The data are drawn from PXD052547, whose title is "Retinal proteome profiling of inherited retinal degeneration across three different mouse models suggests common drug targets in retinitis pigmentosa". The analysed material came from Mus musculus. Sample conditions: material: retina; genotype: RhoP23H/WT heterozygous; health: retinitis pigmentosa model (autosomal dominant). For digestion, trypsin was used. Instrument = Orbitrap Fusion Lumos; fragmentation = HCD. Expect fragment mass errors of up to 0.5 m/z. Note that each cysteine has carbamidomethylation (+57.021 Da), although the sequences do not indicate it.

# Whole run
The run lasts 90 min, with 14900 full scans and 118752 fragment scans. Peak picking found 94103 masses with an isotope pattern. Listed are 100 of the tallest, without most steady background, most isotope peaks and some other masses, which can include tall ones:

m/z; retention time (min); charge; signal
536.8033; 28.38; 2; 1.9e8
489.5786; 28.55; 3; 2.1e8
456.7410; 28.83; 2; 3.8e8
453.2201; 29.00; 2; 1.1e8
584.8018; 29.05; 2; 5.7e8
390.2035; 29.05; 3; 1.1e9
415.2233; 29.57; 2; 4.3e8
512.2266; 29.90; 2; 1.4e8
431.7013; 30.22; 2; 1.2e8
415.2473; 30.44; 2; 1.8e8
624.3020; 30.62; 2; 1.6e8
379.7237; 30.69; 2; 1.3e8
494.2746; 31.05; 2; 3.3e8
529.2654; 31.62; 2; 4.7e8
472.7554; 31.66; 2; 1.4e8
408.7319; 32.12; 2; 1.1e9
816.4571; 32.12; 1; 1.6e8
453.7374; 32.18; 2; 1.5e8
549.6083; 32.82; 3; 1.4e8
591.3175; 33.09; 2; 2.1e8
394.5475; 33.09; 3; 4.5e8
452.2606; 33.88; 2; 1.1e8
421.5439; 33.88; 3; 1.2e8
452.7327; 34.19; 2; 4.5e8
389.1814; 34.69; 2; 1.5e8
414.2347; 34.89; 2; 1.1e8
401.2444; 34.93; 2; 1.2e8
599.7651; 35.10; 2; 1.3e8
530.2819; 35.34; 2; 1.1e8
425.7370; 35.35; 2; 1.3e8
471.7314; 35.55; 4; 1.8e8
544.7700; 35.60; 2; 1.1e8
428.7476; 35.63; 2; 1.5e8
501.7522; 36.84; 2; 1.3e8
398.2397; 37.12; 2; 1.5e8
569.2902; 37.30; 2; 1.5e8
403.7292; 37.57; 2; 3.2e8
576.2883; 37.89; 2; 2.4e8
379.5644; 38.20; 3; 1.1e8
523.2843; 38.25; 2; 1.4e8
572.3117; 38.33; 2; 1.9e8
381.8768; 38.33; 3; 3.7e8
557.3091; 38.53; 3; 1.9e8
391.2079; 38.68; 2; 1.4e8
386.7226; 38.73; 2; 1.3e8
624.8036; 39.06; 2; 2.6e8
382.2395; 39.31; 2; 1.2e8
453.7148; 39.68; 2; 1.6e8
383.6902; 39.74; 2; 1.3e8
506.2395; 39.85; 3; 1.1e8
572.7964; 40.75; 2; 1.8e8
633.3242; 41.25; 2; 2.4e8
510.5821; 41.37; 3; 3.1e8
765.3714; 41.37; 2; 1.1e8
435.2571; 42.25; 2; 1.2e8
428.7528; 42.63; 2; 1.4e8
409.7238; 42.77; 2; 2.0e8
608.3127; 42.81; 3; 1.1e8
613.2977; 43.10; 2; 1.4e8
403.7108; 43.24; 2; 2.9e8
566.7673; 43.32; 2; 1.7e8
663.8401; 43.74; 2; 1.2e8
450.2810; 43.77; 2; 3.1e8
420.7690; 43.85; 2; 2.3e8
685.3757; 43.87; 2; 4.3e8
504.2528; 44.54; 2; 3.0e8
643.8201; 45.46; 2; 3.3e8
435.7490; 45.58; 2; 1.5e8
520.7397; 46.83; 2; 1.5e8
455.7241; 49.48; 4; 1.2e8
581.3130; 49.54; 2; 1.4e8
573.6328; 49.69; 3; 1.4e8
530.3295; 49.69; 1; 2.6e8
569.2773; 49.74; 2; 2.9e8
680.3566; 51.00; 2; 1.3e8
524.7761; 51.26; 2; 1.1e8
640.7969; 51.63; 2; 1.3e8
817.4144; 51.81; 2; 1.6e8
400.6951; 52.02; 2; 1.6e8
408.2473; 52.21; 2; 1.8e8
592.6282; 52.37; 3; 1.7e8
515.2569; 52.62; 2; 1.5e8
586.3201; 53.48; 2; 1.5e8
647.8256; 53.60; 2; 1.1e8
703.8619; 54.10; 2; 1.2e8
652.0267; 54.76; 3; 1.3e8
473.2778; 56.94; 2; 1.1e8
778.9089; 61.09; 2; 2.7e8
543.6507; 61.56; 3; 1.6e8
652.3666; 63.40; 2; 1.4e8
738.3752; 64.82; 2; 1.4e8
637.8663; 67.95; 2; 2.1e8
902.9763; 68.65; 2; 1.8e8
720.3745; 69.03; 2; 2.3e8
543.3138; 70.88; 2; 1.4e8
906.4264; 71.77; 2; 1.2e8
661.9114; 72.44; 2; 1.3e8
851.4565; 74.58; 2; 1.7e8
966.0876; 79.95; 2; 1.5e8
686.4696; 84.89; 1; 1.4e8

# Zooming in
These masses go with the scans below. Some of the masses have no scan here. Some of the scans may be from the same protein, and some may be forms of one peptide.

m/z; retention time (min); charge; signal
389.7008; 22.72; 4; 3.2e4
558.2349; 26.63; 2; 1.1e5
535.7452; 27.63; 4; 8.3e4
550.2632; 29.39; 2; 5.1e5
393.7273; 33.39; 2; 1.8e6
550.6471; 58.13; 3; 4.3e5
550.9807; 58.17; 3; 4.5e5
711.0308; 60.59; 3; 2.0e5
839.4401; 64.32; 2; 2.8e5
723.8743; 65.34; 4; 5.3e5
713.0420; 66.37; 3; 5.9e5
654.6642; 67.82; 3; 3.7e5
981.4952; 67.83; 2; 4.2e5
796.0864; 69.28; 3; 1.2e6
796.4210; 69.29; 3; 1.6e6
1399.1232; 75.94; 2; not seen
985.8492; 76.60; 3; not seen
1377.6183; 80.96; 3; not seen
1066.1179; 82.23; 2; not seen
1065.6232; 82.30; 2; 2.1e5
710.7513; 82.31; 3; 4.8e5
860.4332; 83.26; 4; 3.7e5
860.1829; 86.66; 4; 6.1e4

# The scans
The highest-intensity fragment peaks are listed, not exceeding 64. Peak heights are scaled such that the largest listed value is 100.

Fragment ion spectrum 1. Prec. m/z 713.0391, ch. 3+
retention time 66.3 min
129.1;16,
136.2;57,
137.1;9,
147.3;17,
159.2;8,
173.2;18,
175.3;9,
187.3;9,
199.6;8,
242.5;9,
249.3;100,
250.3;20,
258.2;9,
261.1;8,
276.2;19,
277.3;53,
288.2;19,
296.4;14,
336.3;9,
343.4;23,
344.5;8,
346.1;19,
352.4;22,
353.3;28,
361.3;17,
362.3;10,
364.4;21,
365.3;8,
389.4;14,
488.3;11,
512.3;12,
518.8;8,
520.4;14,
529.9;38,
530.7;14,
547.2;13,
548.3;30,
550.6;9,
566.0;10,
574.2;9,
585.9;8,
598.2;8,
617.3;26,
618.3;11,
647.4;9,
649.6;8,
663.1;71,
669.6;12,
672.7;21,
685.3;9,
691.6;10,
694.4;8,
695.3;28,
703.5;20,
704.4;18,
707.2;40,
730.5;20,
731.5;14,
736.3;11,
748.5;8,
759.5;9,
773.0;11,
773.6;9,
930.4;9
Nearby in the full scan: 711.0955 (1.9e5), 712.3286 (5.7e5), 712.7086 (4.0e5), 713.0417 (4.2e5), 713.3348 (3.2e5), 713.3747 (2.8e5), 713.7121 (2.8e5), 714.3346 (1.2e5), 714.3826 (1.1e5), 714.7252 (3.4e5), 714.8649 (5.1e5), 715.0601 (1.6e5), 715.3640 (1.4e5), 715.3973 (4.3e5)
Proposed peptide: LYSLDSDQKDQLIEVIEK isolated at M+1, fairly confident, 85%
Protein: AP-3 complex subunit beta-2 (Ap3b2, Q9JME5)
Fragment assignments: a2 = 249.3, y11-H2O^2 = 663.1, Imm-Y = 136.2, b2 = 277.3, precursor-H2O^3 = 707.2, y5 = 617.3, b3 = 364.4, y6 = 730.5, y2 = 276.2, y1 = 147.3, y3 = 389.4, y4 = 488.3, y5+i = 618.3, y13^2 = 773.0, y2-H2O = 258.2, b11^2 = 647.4, a3 = 336.3, y15-H2O^3 = 585.9

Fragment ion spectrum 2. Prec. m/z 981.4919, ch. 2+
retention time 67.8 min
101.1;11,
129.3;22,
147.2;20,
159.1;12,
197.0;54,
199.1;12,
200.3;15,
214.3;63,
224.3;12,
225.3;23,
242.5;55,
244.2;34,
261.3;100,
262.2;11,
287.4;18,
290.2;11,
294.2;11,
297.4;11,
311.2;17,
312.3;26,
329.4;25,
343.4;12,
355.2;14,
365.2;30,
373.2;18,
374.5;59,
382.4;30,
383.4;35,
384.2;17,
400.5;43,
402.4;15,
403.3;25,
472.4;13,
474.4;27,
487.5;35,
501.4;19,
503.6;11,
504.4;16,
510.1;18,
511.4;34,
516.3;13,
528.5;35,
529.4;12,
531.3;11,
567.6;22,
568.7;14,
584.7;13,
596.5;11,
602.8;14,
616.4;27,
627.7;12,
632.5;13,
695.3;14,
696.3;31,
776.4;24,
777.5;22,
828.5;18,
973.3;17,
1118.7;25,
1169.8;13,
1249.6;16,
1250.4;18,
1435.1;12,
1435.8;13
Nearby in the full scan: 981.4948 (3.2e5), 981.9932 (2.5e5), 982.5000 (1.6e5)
Proposed peptide: QLSAQGQMTQLCELINK, confident, 99%
Protein: COP9 signalosome complex subunit 3 (Cops3, O88543)
Fragment assignments: y2 = 261.3, a2 = 214.3, y3 = 374.5, b2 = 242.5, b4 = 400.5, y4 = 487.5, b5 = 528.5, b4-NH3 = 383.4, b5-NH3 = 511.4, b4-H2O = 382.4, y5 = 616.4, b3-NH3 = 312.3, y9 = 1118.7, b3 = 329.4, y6 = 776.4, b2-NH3 = 225.3, b6-H2O = 567.6, y1-H2O = 129.3, y1 = 147.2, b3-H2O = 311.2, y10 = 1249.6, b11-NH3 = 1169.8, b2-H2O = 224.3, b5+i = 529.4, y12 = 1435.1, a1 = 101.1

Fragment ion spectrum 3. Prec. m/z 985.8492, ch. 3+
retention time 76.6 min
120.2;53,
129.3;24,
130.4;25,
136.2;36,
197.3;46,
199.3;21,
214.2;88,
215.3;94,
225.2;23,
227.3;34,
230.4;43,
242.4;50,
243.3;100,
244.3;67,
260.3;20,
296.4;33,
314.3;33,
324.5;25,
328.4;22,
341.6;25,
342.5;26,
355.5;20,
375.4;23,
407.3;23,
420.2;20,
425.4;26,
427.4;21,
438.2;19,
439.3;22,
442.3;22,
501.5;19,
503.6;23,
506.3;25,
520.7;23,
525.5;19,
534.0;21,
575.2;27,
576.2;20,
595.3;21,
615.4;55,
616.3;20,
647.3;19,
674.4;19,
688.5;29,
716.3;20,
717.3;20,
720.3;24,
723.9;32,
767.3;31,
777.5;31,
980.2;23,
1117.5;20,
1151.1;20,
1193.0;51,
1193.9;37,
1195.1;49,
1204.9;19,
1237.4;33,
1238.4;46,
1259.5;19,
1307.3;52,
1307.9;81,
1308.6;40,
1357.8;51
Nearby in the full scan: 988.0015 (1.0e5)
Proposed peptide: EIVPESGYSASIDEINEADLVRPLLPK isolated at M+1, tentative, 50% or EIVPESGYSASIDEIN[+0.9840]EADLVRPLLPK, doubtful, 20%
Deamidation and a 13C precursor both add about 1 Da.
Protein: Protein SON (Son, Q9QX47), if the peptide is right
Fragment assignments under the best match: b2 = 243.3, a2 = 215.3, y24^2 = 1307.3, Imm-Y = 136.2, a3 = 314.3, y6 = 723.9, b3 = 342.5, y1-H2O = 129.3, b2-H2O = 225.2, b4 = 439.3, b6^2 = 328.4, y21^2 = 1151.1

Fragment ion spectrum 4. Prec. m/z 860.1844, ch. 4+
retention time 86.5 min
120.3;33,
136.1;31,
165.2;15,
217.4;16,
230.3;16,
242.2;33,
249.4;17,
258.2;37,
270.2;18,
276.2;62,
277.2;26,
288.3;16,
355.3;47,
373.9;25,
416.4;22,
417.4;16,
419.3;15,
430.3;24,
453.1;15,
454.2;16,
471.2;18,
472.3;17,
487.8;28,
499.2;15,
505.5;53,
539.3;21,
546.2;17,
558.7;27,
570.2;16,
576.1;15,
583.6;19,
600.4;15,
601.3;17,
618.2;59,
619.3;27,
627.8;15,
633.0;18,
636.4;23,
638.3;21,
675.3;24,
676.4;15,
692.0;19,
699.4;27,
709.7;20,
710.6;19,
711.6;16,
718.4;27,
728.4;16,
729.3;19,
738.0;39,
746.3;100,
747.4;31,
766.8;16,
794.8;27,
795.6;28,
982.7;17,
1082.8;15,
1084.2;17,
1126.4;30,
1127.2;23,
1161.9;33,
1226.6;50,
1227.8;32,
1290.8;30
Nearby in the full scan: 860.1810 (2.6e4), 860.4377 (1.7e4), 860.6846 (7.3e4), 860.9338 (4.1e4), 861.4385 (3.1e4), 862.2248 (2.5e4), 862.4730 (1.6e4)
Proposed peptide: FQSAAIGALQEASEAYLVGLFEDTNLCAIHAK, confident, 99%
Protein: Histone H3.3 (H3-3a, P84244) (or a close relative)
Fragment assignments: b8 = 746.3, b2 = 276.2, b6 = 618.2, y22^2 = 1226.6, y3 = 355.3, b15^2 = 738.0, b2-H2O = 258.2, y21^2 = 1161.9, Imm-F = 120.3, b8+i = 747.4, Imm-Y = 136.1, y20^2 = 1126.4, a8 = 718.4, b6+i = 619.3, y6 = 699.4, b7 = 675.3, y11^2 = 636.4, y5 = 539.3, y5^2 = 270.2, y17^2 = 982.7, b6-NH3 or y16^3 = 601.3, b21^2 = 1084.2, b8-H2O = 728.4, y19^2 = 1082.8, b6-H2O = 600.4

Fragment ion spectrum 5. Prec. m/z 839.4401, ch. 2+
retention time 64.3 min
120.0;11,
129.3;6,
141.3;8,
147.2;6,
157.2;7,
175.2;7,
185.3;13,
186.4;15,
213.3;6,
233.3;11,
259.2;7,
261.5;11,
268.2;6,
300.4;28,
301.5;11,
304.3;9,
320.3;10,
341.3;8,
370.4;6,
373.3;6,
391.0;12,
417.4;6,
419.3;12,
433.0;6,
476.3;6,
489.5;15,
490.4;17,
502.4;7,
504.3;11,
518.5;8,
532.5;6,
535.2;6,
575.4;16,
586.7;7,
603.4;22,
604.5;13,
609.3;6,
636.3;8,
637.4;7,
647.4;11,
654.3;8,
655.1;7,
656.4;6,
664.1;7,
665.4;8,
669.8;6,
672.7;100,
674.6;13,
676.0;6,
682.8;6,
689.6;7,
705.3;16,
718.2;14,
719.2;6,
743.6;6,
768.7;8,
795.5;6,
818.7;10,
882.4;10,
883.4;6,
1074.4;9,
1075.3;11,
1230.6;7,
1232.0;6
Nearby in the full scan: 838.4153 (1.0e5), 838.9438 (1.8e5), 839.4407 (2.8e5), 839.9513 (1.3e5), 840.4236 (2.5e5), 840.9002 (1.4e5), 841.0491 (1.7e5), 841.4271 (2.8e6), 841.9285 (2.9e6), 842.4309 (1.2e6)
Proposed peptide: LADFGVAGQLTDTQIK isolated at M+1, tentative, 50% or LADFGVAGQ[+0.9840]LTDTQIK, tentative, 40%
Deamidation and a 13C precursor both add about 1 Da.
Protein: Serine/threonine-protein kinase 24 (Stk24, Q99KH8) (or a close relative)
Fragment assignments under the best match: b3 = 300.4, b6 = 603.4, a6 = 575.4, y6 = 705.3, y4 = 489.5, b2 = 185.3, b7 = 674.6, a4 = 419.3, b5 = 504.3, Imm-F = 120.0, y7 = 818.7, a2 = 157.2, y9^2 = 502.4, y13^2 = 689.6, y3-H2O = 370.4, y1 = 147.2, y1-H2O = 129.3, a5 = 476.3

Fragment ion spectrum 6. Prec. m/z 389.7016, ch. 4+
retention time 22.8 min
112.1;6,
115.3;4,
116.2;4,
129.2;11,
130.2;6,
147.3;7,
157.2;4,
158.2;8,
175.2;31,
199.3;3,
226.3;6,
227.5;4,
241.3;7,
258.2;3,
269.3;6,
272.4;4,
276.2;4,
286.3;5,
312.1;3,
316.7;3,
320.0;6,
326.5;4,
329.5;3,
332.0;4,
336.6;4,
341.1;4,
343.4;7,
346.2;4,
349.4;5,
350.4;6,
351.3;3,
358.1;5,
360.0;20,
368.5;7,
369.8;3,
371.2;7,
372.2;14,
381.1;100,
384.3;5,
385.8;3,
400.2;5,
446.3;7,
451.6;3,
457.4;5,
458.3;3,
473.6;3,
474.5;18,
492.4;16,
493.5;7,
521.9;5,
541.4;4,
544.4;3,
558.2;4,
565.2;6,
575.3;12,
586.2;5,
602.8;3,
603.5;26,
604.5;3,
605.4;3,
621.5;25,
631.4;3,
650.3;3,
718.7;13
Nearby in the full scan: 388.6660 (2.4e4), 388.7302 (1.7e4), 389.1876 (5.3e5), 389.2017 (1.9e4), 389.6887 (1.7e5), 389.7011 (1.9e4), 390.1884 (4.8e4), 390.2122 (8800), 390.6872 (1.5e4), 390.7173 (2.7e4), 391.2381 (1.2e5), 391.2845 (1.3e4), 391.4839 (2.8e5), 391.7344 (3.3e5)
Proposed peptide: SGR[+28.0313]GTGRGGGGGGGGGAPR, tentative, 50% or SGRGTGR[+28.0313]GGGGGGGGGAPR, doubtful, 25%
These differ only in where the modification sits.
Protein: Serine/arginine-rich splicing factor 1 (Srsf1, Q6PDM2), if the peptide is right
Fragment assignments under the best match: y1 = 175.2, y5 = 457.4

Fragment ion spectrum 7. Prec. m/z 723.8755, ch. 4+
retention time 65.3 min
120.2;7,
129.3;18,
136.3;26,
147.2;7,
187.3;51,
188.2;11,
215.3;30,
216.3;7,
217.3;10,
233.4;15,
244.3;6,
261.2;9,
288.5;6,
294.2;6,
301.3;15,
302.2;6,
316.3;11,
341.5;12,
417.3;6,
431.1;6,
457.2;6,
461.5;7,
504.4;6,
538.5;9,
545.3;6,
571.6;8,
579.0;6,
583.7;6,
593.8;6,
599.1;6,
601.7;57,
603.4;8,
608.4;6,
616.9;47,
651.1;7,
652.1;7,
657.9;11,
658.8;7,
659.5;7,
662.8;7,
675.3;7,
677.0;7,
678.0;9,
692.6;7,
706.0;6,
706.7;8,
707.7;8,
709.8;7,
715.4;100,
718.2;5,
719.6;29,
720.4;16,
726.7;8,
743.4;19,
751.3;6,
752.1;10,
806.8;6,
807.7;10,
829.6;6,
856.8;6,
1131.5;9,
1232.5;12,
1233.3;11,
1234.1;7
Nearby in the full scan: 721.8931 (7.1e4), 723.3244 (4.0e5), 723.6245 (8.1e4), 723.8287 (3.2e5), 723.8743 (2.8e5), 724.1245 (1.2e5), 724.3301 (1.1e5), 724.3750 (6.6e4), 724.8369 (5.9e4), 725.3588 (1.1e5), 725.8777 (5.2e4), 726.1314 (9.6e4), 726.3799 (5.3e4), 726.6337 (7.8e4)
Proposed peptide: FIKPLSNAYHELAQVYSTNNPSELR isolated at M+1, tentative, 50% or FIKPLSN[+0.9840]AYHELAQVYSTNNPSELR, doubtful, 30%
Deamidation and a 13C precursor both add about 1 Da.
Protein: COP9 signalosome complex subunit 3 (Cops3, O88543)
Fragment assignments under the best match: y6 = 715.4, y5 = 601.7, precursor-H2O^4 = 719.6, Imm-Y = 136.3, y5^2 = 301.3, b2 = 261.2, b14^3 = 538.5, b12^2 = 707.7, b11^2 = 651.1, y3 = 417.3, y7 = 829.6, b15^2 = 856.8, y4 = 504.4

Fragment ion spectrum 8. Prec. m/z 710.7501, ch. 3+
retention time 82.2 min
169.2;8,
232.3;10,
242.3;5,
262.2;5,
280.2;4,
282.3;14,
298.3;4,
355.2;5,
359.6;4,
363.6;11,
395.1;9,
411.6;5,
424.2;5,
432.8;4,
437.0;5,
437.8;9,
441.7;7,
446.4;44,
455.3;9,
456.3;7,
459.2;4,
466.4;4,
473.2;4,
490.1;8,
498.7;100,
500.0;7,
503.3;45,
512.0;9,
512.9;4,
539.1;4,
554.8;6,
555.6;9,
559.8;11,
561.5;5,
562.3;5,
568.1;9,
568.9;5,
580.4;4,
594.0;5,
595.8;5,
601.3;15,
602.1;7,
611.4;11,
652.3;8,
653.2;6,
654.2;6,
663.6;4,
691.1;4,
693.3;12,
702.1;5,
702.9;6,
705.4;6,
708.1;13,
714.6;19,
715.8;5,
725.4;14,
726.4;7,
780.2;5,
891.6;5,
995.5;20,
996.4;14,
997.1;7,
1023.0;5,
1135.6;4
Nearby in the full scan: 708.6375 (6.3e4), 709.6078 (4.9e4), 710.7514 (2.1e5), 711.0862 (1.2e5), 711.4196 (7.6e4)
Proposed peptide: QIIQQNPSLLPALLQQIGR, confident, 99%
Protein: UV excision repair protein RAD23 homolog B (Rad23b, P54728)
Fragment assignments: y9^2 = 498.7, b9-H2O^2 = 503.3, y9 = 995.5, y6 = 714.6, y5 = 601.3, y9+i = 996.4, b6 = 725.4, b5 or y11^2 = 611.4, y2 = 232.3, b10^2 = 568.1, b9^2 = 512.0, y5+i = 602.1, b6+i = 726.4, y10^2 = 554.8, y6+i = 715.8, b8-H2O = 891.6, b3 = 355.2, y4 = 473.2, b10 = 1135.6

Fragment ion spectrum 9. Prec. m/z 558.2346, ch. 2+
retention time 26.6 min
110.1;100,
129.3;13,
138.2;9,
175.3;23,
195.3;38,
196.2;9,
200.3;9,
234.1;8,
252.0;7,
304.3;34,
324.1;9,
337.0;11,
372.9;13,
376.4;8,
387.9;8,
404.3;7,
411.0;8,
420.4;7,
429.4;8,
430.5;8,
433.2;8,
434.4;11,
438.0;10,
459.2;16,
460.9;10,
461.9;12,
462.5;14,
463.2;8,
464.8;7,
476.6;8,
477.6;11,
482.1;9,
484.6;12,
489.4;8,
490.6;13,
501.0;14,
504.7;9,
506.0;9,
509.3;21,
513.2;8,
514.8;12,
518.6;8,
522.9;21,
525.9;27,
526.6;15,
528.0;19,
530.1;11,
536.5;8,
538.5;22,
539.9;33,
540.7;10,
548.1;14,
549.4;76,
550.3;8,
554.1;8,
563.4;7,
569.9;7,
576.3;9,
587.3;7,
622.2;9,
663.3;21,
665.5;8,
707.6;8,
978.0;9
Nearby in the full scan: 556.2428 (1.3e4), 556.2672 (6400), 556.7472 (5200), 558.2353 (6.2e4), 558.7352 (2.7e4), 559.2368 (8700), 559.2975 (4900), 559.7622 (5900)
Proposed peptide: HGEETEEER, confident, 99%
Protein: Secretogranin-1 (Chgb, P16014)
Fragment assignments: precursor-H2O^2 = 549.4, b2 = 195.3, y2 = 304.3, y1 = 175.3, y5 = 663.3, b3 = 324.1, b6-H2O = 665.5, y3 = 433.2, b5-H2O = 536.5

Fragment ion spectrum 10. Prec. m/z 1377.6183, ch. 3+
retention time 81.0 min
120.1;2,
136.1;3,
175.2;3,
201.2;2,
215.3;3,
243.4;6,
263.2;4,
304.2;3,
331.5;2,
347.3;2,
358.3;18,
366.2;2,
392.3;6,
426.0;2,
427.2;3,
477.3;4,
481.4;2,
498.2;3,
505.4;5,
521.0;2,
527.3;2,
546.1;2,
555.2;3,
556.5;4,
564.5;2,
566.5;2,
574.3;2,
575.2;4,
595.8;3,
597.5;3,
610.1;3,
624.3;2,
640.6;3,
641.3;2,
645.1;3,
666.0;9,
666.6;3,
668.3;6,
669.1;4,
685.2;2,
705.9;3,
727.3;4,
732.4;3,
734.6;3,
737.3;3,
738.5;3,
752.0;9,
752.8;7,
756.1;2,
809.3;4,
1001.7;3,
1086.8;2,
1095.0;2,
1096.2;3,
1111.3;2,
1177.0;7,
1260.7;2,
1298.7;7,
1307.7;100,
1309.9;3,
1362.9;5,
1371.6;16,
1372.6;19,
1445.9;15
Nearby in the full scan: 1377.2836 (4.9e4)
Proposed peptide: not identified

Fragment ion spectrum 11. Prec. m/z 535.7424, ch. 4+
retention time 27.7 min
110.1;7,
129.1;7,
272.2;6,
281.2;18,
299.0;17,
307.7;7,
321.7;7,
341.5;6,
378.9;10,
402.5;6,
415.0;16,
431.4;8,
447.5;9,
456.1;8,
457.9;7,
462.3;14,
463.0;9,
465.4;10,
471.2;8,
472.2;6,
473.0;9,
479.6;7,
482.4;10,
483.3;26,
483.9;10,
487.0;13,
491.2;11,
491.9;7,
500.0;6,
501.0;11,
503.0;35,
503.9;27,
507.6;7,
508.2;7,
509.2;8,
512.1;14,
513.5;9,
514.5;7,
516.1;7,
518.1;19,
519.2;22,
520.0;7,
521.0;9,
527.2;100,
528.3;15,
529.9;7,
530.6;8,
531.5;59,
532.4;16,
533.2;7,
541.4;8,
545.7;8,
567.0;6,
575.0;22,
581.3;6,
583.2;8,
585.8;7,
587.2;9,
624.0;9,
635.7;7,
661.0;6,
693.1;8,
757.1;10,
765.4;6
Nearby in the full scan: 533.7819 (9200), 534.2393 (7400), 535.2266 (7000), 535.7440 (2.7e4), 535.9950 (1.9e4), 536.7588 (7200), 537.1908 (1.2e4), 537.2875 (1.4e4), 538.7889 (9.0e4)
Proposed peptide: HRHPLDHECSGEGHQTSR, confident, 99%
Protein: AN1-type zinc finger protein 2B (Zfand2b, Q91X58)
Fragment assignments: precursor-H2O^4 = 531.5, b8-H2O^2 = 503.0, y4 = 491.2, b6^2 = 378.9, b13^2 = 757.1, b7^2 = 447.5

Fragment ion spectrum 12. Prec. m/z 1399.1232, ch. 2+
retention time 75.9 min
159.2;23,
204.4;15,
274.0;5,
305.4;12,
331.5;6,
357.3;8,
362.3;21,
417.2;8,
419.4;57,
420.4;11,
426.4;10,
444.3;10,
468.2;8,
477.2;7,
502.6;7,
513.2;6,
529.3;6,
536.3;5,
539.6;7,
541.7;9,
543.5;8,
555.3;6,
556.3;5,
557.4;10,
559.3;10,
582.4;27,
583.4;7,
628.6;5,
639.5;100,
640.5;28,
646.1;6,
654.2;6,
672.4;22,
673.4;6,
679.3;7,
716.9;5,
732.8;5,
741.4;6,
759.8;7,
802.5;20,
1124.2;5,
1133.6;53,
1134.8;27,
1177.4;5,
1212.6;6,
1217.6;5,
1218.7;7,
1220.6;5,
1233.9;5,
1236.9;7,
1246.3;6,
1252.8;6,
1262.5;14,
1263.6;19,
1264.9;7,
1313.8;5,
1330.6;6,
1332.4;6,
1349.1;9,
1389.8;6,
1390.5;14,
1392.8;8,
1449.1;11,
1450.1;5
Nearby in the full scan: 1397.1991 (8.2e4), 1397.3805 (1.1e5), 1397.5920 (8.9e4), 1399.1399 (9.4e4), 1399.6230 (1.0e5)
Proposed peptide: IGWSLDSCSTQLGEEPFSYGYGGTGK isolated at M+1, leaning, 65% or IGWSLDSCSTQ[+0.9840]LGEEPFSYGYGGTGK, doubtful, 15%
Deamidation and a 13C precursor both add about 1 Da.
Protein: Heterogeneous nuclear ribonucleoprotein U-like protein 1 (Hnrnpul1, Q8VDM6), if the peptide is right
Fragment assignments under the best match: y7 = 639.5, y5 = 419.4, y11 = 1133.6, y7+i = 640.5, y6 = 582.4, Imm-W = 159.2, b6 = 672.4, y4 = 362.3, y8 = 802.5, y2 = 204.4, precursor-NH3^2 = 1390.5, y12 = 1262.5, y3 = 305.4, y5+i = 420.4, b4 = 444.3, b4-H2O = 426.4, b5 = 557.4, b3 = 357.3, y6+i = 583.4, b11-NH3 = 1218.7, b6+i = 673.4, a5 = 529.3, b7-H2O = 741.4, precursor-H2O^2 = 1389.8, b12-H2O = 1330.6, y24^2 = 1313.8, y23^2 = 1220.6, b11-H2O = 1217.6

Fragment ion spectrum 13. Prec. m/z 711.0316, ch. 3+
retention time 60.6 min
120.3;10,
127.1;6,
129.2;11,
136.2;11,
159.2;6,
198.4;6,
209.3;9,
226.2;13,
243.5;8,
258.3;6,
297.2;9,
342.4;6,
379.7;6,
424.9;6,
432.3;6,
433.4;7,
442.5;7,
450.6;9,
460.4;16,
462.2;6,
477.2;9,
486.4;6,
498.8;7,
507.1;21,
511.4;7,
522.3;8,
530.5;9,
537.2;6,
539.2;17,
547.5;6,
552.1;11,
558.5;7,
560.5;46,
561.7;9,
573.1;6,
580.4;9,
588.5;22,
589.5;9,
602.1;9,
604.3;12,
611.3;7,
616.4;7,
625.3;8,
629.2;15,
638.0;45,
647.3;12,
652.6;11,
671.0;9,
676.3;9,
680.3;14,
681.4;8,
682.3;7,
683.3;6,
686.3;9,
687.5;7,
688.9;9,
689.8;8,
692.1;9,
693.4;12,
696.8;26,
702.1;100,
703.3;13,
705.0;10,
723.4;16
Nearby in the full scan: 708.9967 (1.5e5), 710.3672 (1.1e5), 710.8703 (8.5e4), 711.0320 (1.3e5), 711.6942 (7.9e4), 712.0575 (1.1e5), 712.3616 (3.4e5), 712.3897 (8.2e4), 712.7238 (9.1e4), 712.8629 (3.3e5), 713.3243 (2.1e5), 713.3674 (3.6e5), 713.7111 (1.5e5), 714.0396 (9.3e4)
Proposed peptide: AHSSM[+15.9949]VGVNLPQK[+43.0058]AGGFLMK, doubtful, 15% or AHSSM[+15.9949]VGVNLPQKAGGFLMK[+43.0058], doubtful, 10%
These differ only in where the modification sits.
Protein: Phosphoglycerate kinase 1 (Pgk1, P09411), if the peptide is right
Fragment assignments under the best match: y10^2 = 560.5, b10^2 = 507.1, y7 or y13^2 = 723.4, b6 = 629.2, y6 = 652.6, y1-H2O = 129.2, Imm-F = 120.3, b13^2 = 705.0, b9^2 = 450.6, b2 = 209.3, b7 = 686.3

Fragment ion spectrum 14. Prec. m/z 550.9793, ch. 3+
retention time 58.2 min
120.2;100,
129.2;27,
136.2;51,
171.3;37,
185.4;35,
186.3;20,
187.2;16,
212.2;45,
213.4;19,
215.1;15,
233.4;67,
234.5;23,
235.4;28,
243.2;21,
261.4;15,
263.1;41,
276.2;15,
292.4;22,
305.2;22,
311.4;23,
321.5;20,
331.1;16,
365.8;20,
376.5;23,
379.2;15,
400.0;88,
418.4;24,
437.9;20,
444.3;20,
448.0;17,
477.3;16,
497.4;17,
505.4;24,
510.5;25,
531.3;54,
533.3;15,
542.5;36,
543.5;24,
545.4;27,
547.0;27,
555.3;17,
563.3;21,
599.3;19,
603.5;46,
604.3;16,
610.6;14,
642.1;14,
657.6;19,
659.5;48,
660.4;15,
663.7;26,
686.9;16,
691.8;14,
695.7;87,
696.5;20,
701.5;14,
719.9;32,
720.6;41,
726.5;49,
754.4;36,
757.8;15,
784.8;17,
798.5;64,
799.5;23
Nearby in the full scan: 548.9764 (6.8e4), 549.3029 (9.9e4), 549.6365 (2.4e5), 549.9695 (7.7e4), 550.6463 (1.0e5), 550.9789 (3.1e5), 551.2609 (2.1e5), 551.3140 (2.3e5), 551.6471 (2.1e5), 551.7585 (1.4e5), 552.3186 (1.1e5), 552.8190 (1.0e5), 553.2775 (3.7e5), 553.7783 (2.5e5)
Proposed peptide: FIGKPDVAYQLISAK isolated at M+1, tentative, 60% or FIGKPDVAYQ[+0.9840]LISAK, doubtful, 10% or VAVSADPNVPNVIVTR, doubtful, 5%
Protein: Synaptosomal-associated protein 47 (Snap47, Q8R570), if the peptide is right
Fragment assignments under the best match: Imm-F = 120.2, y13^2 = 695.7, a2 = 233.4, y5 = 531.3, Imm-Y = 136.2, y6 = 659.5, y4 = 418.4, y3 = 305.2, b2-H2O = 243.2, y6+i = 660.4, b7^2 = 379.2

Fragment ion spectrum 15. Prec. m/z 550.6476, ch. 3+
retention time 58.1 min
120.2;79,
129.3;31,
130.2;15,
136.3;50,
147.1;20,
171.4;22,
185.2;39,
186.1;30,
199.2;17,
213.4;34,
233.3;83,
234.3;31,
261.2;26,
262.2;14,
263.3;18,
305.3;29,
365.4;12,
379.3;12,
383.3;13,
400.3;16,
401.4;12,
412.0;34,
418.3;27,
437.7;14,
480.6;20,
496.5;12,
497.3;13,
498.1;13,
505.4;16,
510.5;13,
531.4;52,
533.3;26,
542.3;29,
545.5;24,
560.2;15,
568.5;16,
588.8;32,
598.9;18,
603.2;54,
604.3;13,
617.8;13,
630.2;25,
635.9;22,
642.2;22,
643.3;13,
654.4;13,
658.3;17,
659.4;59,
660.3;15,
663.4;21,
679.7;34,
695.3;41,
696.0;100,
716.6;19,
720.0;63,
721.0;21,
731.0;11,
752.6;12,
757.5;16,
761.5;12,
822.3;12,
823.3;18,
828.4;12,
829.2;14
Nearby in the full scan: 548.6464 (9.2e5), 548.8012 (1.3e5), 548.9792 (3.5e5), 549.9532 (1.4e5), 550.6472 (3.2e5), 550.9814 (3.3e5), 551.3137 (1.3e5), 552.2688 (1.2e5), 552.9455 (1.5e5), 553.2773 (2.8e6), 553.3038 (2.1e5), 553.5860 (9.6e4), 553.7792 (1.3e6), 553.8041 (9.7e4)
Proposed peptide: FIGKPDVAYQLISAK, confident, 99%
Protein: Synaptosomal-associated protein 47 (Snap47, Q8R570)
Fragment assignments: a2 = 233.3, Imm-F = 120.2, y6 = 659.4, y11^2 = 603.2, y5 = 531.4, Imm-Y = 136.3, y13^2 = 695.3, y7^2 = 412.0, y3 = 305.3, y4 = 418.3, b2 = 261.2, y1 = 147.1, b6 = 658.3, b7 = 757.5, y4-H2O = 400.3, y6+i = 660.3, b7^2 = 379.3, b14^2 = 752.6, b9^2 = 496.5

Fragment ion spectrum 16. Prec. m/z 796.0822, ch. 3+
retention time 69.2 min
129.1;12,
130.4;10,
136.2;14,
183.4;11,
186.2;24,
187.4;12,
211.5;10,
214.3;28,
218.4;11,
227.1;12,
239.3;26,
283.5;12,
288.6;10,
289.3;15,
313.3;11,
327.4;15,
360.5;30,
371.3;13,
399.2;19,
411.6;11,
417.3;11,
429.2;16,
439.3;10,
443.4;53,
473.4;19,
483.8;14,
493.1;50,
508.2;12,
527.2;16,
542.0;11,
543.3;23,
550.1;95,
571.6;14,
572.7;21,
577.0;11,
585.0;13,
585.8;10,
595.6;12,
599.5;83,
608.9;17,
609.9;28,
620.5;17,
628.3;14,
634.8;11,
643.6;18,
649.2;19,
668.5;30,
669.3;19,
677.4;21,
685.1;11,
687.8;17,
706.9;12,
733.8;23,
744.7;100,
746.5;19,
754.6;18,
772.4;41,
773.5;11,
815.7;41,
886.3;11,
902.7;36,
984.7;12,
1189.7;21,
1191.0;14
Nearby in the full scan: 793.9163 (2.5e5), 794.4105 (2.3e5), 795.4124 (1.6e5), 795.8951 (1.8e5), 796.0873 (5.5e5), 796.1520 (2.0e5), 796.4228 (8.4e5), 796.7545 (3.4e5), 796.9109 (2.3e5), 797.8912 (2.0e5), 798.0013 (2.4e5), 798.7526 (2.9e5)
Proposed peptide: THCPIYLVNVSSISAGDVIAAAK, confident, 99%
Protein: Dihydropyrimidinase-related protein 5 (Dpysl5, Q9EQF6)
Fragment assignments: y8 = 744.7, b9^2 = 550.1, b10^2 = 599.5, b7^2 = 443.4, b8^2 = 493.1, b6 = 772.4, y9 = 815.7, y10 = 902.7, y4 = 360.5, b2 = 239.3, y13 = 1189.7, y6 = 572.7, b3 = 399.2, y5 = 473.4, b6-H2O = 754.6, y7 = 687.8, y3 = 289.3, Imm-Y = 136.2, a3 = 371.3, y13^2 = 595.6, b8 = 984.7, y2 = 218.4, b6+i = 773.5

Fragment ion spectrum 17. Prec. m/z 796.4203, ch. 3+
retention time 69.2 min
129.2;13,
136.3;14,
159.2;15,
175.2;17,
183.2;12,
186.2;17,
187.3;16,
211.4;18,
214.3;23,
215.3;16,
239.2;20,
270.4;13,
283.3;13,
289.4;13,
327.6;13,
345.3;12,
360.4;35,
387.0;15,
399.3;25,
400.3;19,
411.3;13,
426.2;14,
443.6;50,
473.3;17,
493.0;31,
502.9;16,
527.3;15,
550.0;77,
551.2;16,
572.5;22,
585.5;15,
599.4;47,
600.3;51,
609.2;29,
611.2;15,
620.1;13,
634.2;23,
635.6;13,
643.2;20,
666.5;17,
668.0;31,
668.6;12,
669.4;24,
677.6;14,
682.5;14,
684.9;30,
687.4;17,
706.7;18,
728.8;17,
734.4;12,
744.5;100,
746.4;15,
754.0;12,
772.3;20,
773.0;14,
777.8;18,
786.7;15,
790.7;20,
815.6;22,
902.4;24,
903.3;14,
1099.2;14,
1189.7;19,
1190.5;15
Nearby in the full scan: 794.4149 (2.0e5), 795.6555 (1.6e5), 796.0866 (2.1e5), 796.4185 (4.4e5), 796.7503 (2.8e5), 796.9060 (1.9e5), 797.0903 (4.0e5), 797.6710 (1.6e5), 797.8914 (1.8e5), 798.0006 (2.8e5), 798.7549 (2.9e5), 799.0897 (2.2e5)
Proposed peptide: THCPIYLVNVSSISAGDVIAAAK isolated at M+1, leaning, 80% or THCPIYLVN[+0.9840]VSSISAGDVIAAAK, doubtful, 5%
Deamidation and a 13C precursor both add about 1 Da.
Protein: Dihydropyrimidinase-related protein 5 (Dpysl5, Q9EQF6)
Fragment assignments under the best match: y8 = 744.5, b9^2 = 550.0, b7^2 = 443.6, b10^2 = 599.4, y4 = 360.4, b8^2 = 493.0, b5 = 609.2, b3 = 399.3, y10 = 902.4, y6 = 572.5, y9 = 815.6, b6 = 772.3, b2 = 239.2, b11^2 = 643.2, y13 = 1189.7, y7 = 687.4, y5 = 473.3, b6^2 = 387.0, b14^2 = 786.7, Imm-Y = 136.3, y10+i = 903.3, b12-H2O^2 = 677.6, y3 = 289.4, y1-H2O = 129.2

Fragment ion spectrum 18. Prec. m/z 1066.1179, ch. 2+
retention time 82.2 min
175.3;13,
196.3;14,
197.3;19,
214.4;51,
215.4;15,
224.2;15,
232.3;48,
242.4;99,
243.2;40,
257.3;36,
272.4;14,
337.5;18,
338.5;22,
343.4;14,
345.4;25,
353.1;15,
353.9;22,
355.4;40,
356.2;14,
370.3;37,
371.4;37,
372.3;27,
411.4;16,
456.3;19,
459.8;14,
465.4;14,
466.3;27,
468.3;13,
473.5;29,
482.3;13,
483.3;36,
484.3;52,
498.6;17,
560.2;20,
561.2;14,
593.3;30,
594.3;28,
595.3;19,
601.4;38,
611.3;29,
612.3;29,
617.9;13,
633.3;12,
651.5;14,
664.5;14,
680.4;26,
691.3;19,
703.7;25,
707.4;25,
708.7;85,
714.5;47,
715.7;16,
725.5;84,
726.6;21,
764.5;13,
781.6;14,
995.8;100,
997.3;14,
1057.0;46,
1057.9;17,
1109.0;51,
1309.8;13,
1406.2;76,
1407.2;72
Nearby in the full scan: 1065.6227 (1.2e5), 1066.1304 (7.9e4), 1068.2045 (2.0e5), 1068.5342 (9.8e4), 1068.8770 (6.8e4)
Proposed peptide: QIIQQNPSLLPALLQQIGR isolated at M+1, doubtful, 30% or QIIQQN[+0.9840]PSLLPALLQQIGR, doubtful, 10% or Q[+0.9840]IIQQNPSLLPALLQQIGR, doubtful, 5%
Protein: UV excision repair protein RAD23 homolog B (Rad23b, P54728), if the peptide is right
Fragment assignments under the best match: y9 = 995.8, b2 = 242.4, b6 = 725.5, y13 = 1406.2, y13+i = 1407.2, a2 or y2-H2O = 214.4, y10 = 1109.0, y2 = 232.3, y6 = 714.5, precursor-H2O^2 = 1057.0, b3 = 355.4, y5 = 601.4, b4 = 483.3, b5-H2O = 593.3, b5 = 611.3, y4 = 473.5, b4-NH3 = 466.3, y3 = 345.4, y13^2 = 703.7, b6-H2O = 707.4, b3-NH3 = 338.5, b6+i = 726.6, y4-NH3 = 456.3, b3-H2O = 337.5, y9^2 = 498.6, b2-H2O = 224.2, b4-H2O = 465.4, b3+i = 356.2, y1 = 175.3

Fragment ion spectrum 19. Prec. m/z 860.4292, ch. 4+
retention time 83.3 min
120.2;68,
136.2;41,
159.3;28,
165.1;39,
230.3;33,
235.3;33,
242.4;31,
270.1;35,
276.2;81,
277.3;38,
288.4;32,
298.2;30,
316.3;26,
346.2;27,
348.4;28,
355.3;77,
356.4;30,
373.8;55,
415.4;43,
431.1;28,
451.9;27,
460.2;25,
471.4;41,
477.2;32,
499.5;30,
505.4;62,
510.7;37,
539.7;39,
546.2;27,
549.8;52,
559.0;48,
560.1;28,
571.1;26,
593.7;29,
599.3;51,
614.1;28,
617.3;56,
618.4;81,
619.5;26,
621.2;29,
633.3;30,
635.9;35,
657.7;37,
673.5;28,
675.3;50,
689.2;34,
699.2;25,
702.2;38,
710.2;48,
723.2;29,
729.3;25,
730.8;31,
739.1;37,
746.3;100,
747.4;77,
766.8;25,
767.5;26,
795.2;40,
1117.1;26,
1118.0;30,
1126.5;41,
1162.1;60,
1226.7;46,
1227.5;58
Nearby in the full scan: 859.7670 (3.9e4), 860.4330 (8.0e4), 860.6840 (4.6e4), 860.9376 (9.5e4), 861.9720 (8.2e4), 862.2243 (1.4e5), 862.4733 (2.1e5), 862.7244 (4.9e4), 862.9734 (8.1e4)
Compared with scan 4, this peptide measures about 0.98 Da heavier. The peaks in common include that scan's b6, b7, b8, y3, y6, y20^2, y21^2 and y22^2.
Proposed peptide: FQSAAIGALQEASEAYLVGLFEDTN[+0.9840]LCAIHAK, leaning, 75%
Protein: Histone H3.3 (H3-3a, P84244) (or a close relative), if the peptide is right
Fragment assignments: b8 = 746.3, b2 = 276.2, b6 = 618.4, y3 = 355.3, Imm-F = 120.2, b5 = 505.4, y21^2 = 1162.1, b7 = 675.3, y22^2 = 1226.7, Imm-Y = 136.2, y20^2 = 1126.5, b3-NH3 = 346.2, b6+i = 619.5, y6 = 699.2

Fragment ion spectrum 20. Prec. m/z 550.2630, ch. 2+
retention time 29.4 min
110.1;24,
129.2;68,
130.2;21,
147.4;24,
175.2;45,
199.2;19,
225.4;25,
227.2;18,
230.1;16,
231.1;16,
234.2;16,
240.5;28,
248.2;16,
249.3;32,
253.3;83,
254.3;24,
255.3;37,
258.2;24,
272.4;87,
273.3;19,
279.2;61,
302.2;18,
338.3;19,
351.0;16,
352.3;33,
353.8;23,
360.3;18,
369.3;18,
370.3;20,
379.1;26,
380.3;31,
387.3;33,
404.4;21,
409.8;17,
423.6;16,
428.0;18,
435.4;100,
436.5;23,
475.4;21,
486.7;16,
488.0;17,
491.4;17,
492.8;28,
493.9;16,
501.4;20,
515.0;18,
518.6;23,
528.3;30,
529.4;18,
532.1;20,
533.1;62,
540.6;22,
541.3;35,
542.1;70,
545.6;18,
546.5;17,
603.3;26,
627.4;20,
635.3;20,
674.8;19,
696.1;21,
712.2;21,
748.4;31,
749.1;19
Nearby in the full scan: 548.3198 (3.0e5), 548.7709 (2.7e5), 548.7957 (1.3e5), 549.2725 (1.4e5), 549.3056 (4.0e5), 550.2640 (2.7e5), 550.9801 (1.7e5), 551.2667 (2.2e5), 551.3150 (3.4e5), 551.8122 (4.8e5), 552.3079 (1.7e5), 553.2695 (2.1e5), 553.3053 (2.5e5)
Proposed peptide: DHVICAGAEK, confident, 99%
Protein: WD repeat-containing protein 89 (Wdr89, Q9D0R9)
Fragment assignments: b2 = 253.3, y1-H2O = 129.2, precursor-H2O^2 = 541.3, b3 = 352.3, y7 = 748.4, Imm-H = 110.1, y1 = 147.4, y2-H2O = 258.2, y5 = 475.4, y4 = 404.4, y6 = 635.3

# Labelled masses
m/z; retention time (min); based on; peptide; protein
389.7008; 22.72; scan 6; SGR[+28.0313]GTGRGGGGGGGGGAPR (uncertain); Srsf1, if the peptide is right
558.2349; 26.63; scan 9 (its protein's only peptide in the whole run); HGEETEEER; Chgb (rests on one peptide)
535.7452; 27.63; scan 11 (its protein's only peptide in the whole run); HRHPLDHECSGEGHQTSR; Zfand2b (rests on one peptide)
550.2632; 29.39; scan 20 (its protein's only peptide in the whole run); DHVICAGAEK; Wdr89 (rests on one peptide)
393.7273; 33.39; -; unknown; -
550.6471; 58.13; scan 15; FIGKPDVAYQLISAK; Snap47
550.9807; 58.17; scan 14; FIGKPDVAYQLISAK isolated at M+1 (uncertain); Snap47, if the peptide is right
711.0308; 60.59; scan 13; AHSSM[+15.9949]VGVNLPQK[+43.0058]AGGFLMK (only a guess); Pgk1, if the peptide is right
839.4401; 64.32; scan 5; LADFGVAGQLTDTQIK isolated at M+1 (uncertain); Stk24 (or a close relative)
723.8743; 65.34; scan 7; FIKPLSNAYHELAQVYSTNNPSELR isolated at M+1 (uncertain); Cops3
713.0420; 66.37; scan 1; LYSLDSDQKDQLIEVIEK isolated at M+1; Ap3b2
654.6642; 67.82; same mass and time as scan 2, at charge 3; QLSAQGQMTQLCELINK; Cops3
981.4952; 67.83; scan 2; QLSAQGQMTQLCELINK; Cops3
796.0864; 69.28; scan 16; THCPIYLVNVSSISAGDVIAAAK; Dpysl5
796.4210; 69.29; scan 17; THCPIYLVNVSSISAGDVIAAAK isolated at M+1 (uncertain); Dpysl5
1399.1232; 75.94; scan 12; IGWSLDSCSTQLGEEPFSYGYGGTGK isolated at M+1 (uncertain); Hnrnpul1, if the peptide is right
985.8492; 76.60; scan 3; EIVPESGYSASIDEINEADLVRPLLPK isolated at M+1 (uncertain); Son, if the peptide is right
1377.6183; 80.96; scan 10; unknown; -
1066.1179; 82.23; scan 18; QIIQQNPSLLPALLQQIGR isolated at M+1 (only a guess); Rad23b, if the peptide is right
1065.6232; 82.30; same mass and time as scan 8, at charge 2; QIIQQNPSLLPALLQQIGR; Rad23b
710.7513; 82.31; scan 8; QIIQQNPSLLPALLQQIGR; Rad23b
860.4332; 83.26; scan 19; FQSAAIGALQEASEAYLVGLFEDTN[+0.9840]LCAIHAK (uncertain); H3-3a (or a close relative), if the peptide is right
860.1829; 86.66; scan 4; FQSAAIGALQEASEAYLVGLFEDTNLCAIHAK; H3-3a (or a close relative)

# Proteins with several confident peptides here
- Scans 2 and 7: 2 peptides of COP9 signalosome complex subunit 3 (Cops3, O88543). These scans cover residues 14-30 and 252-276 of its 423 residues.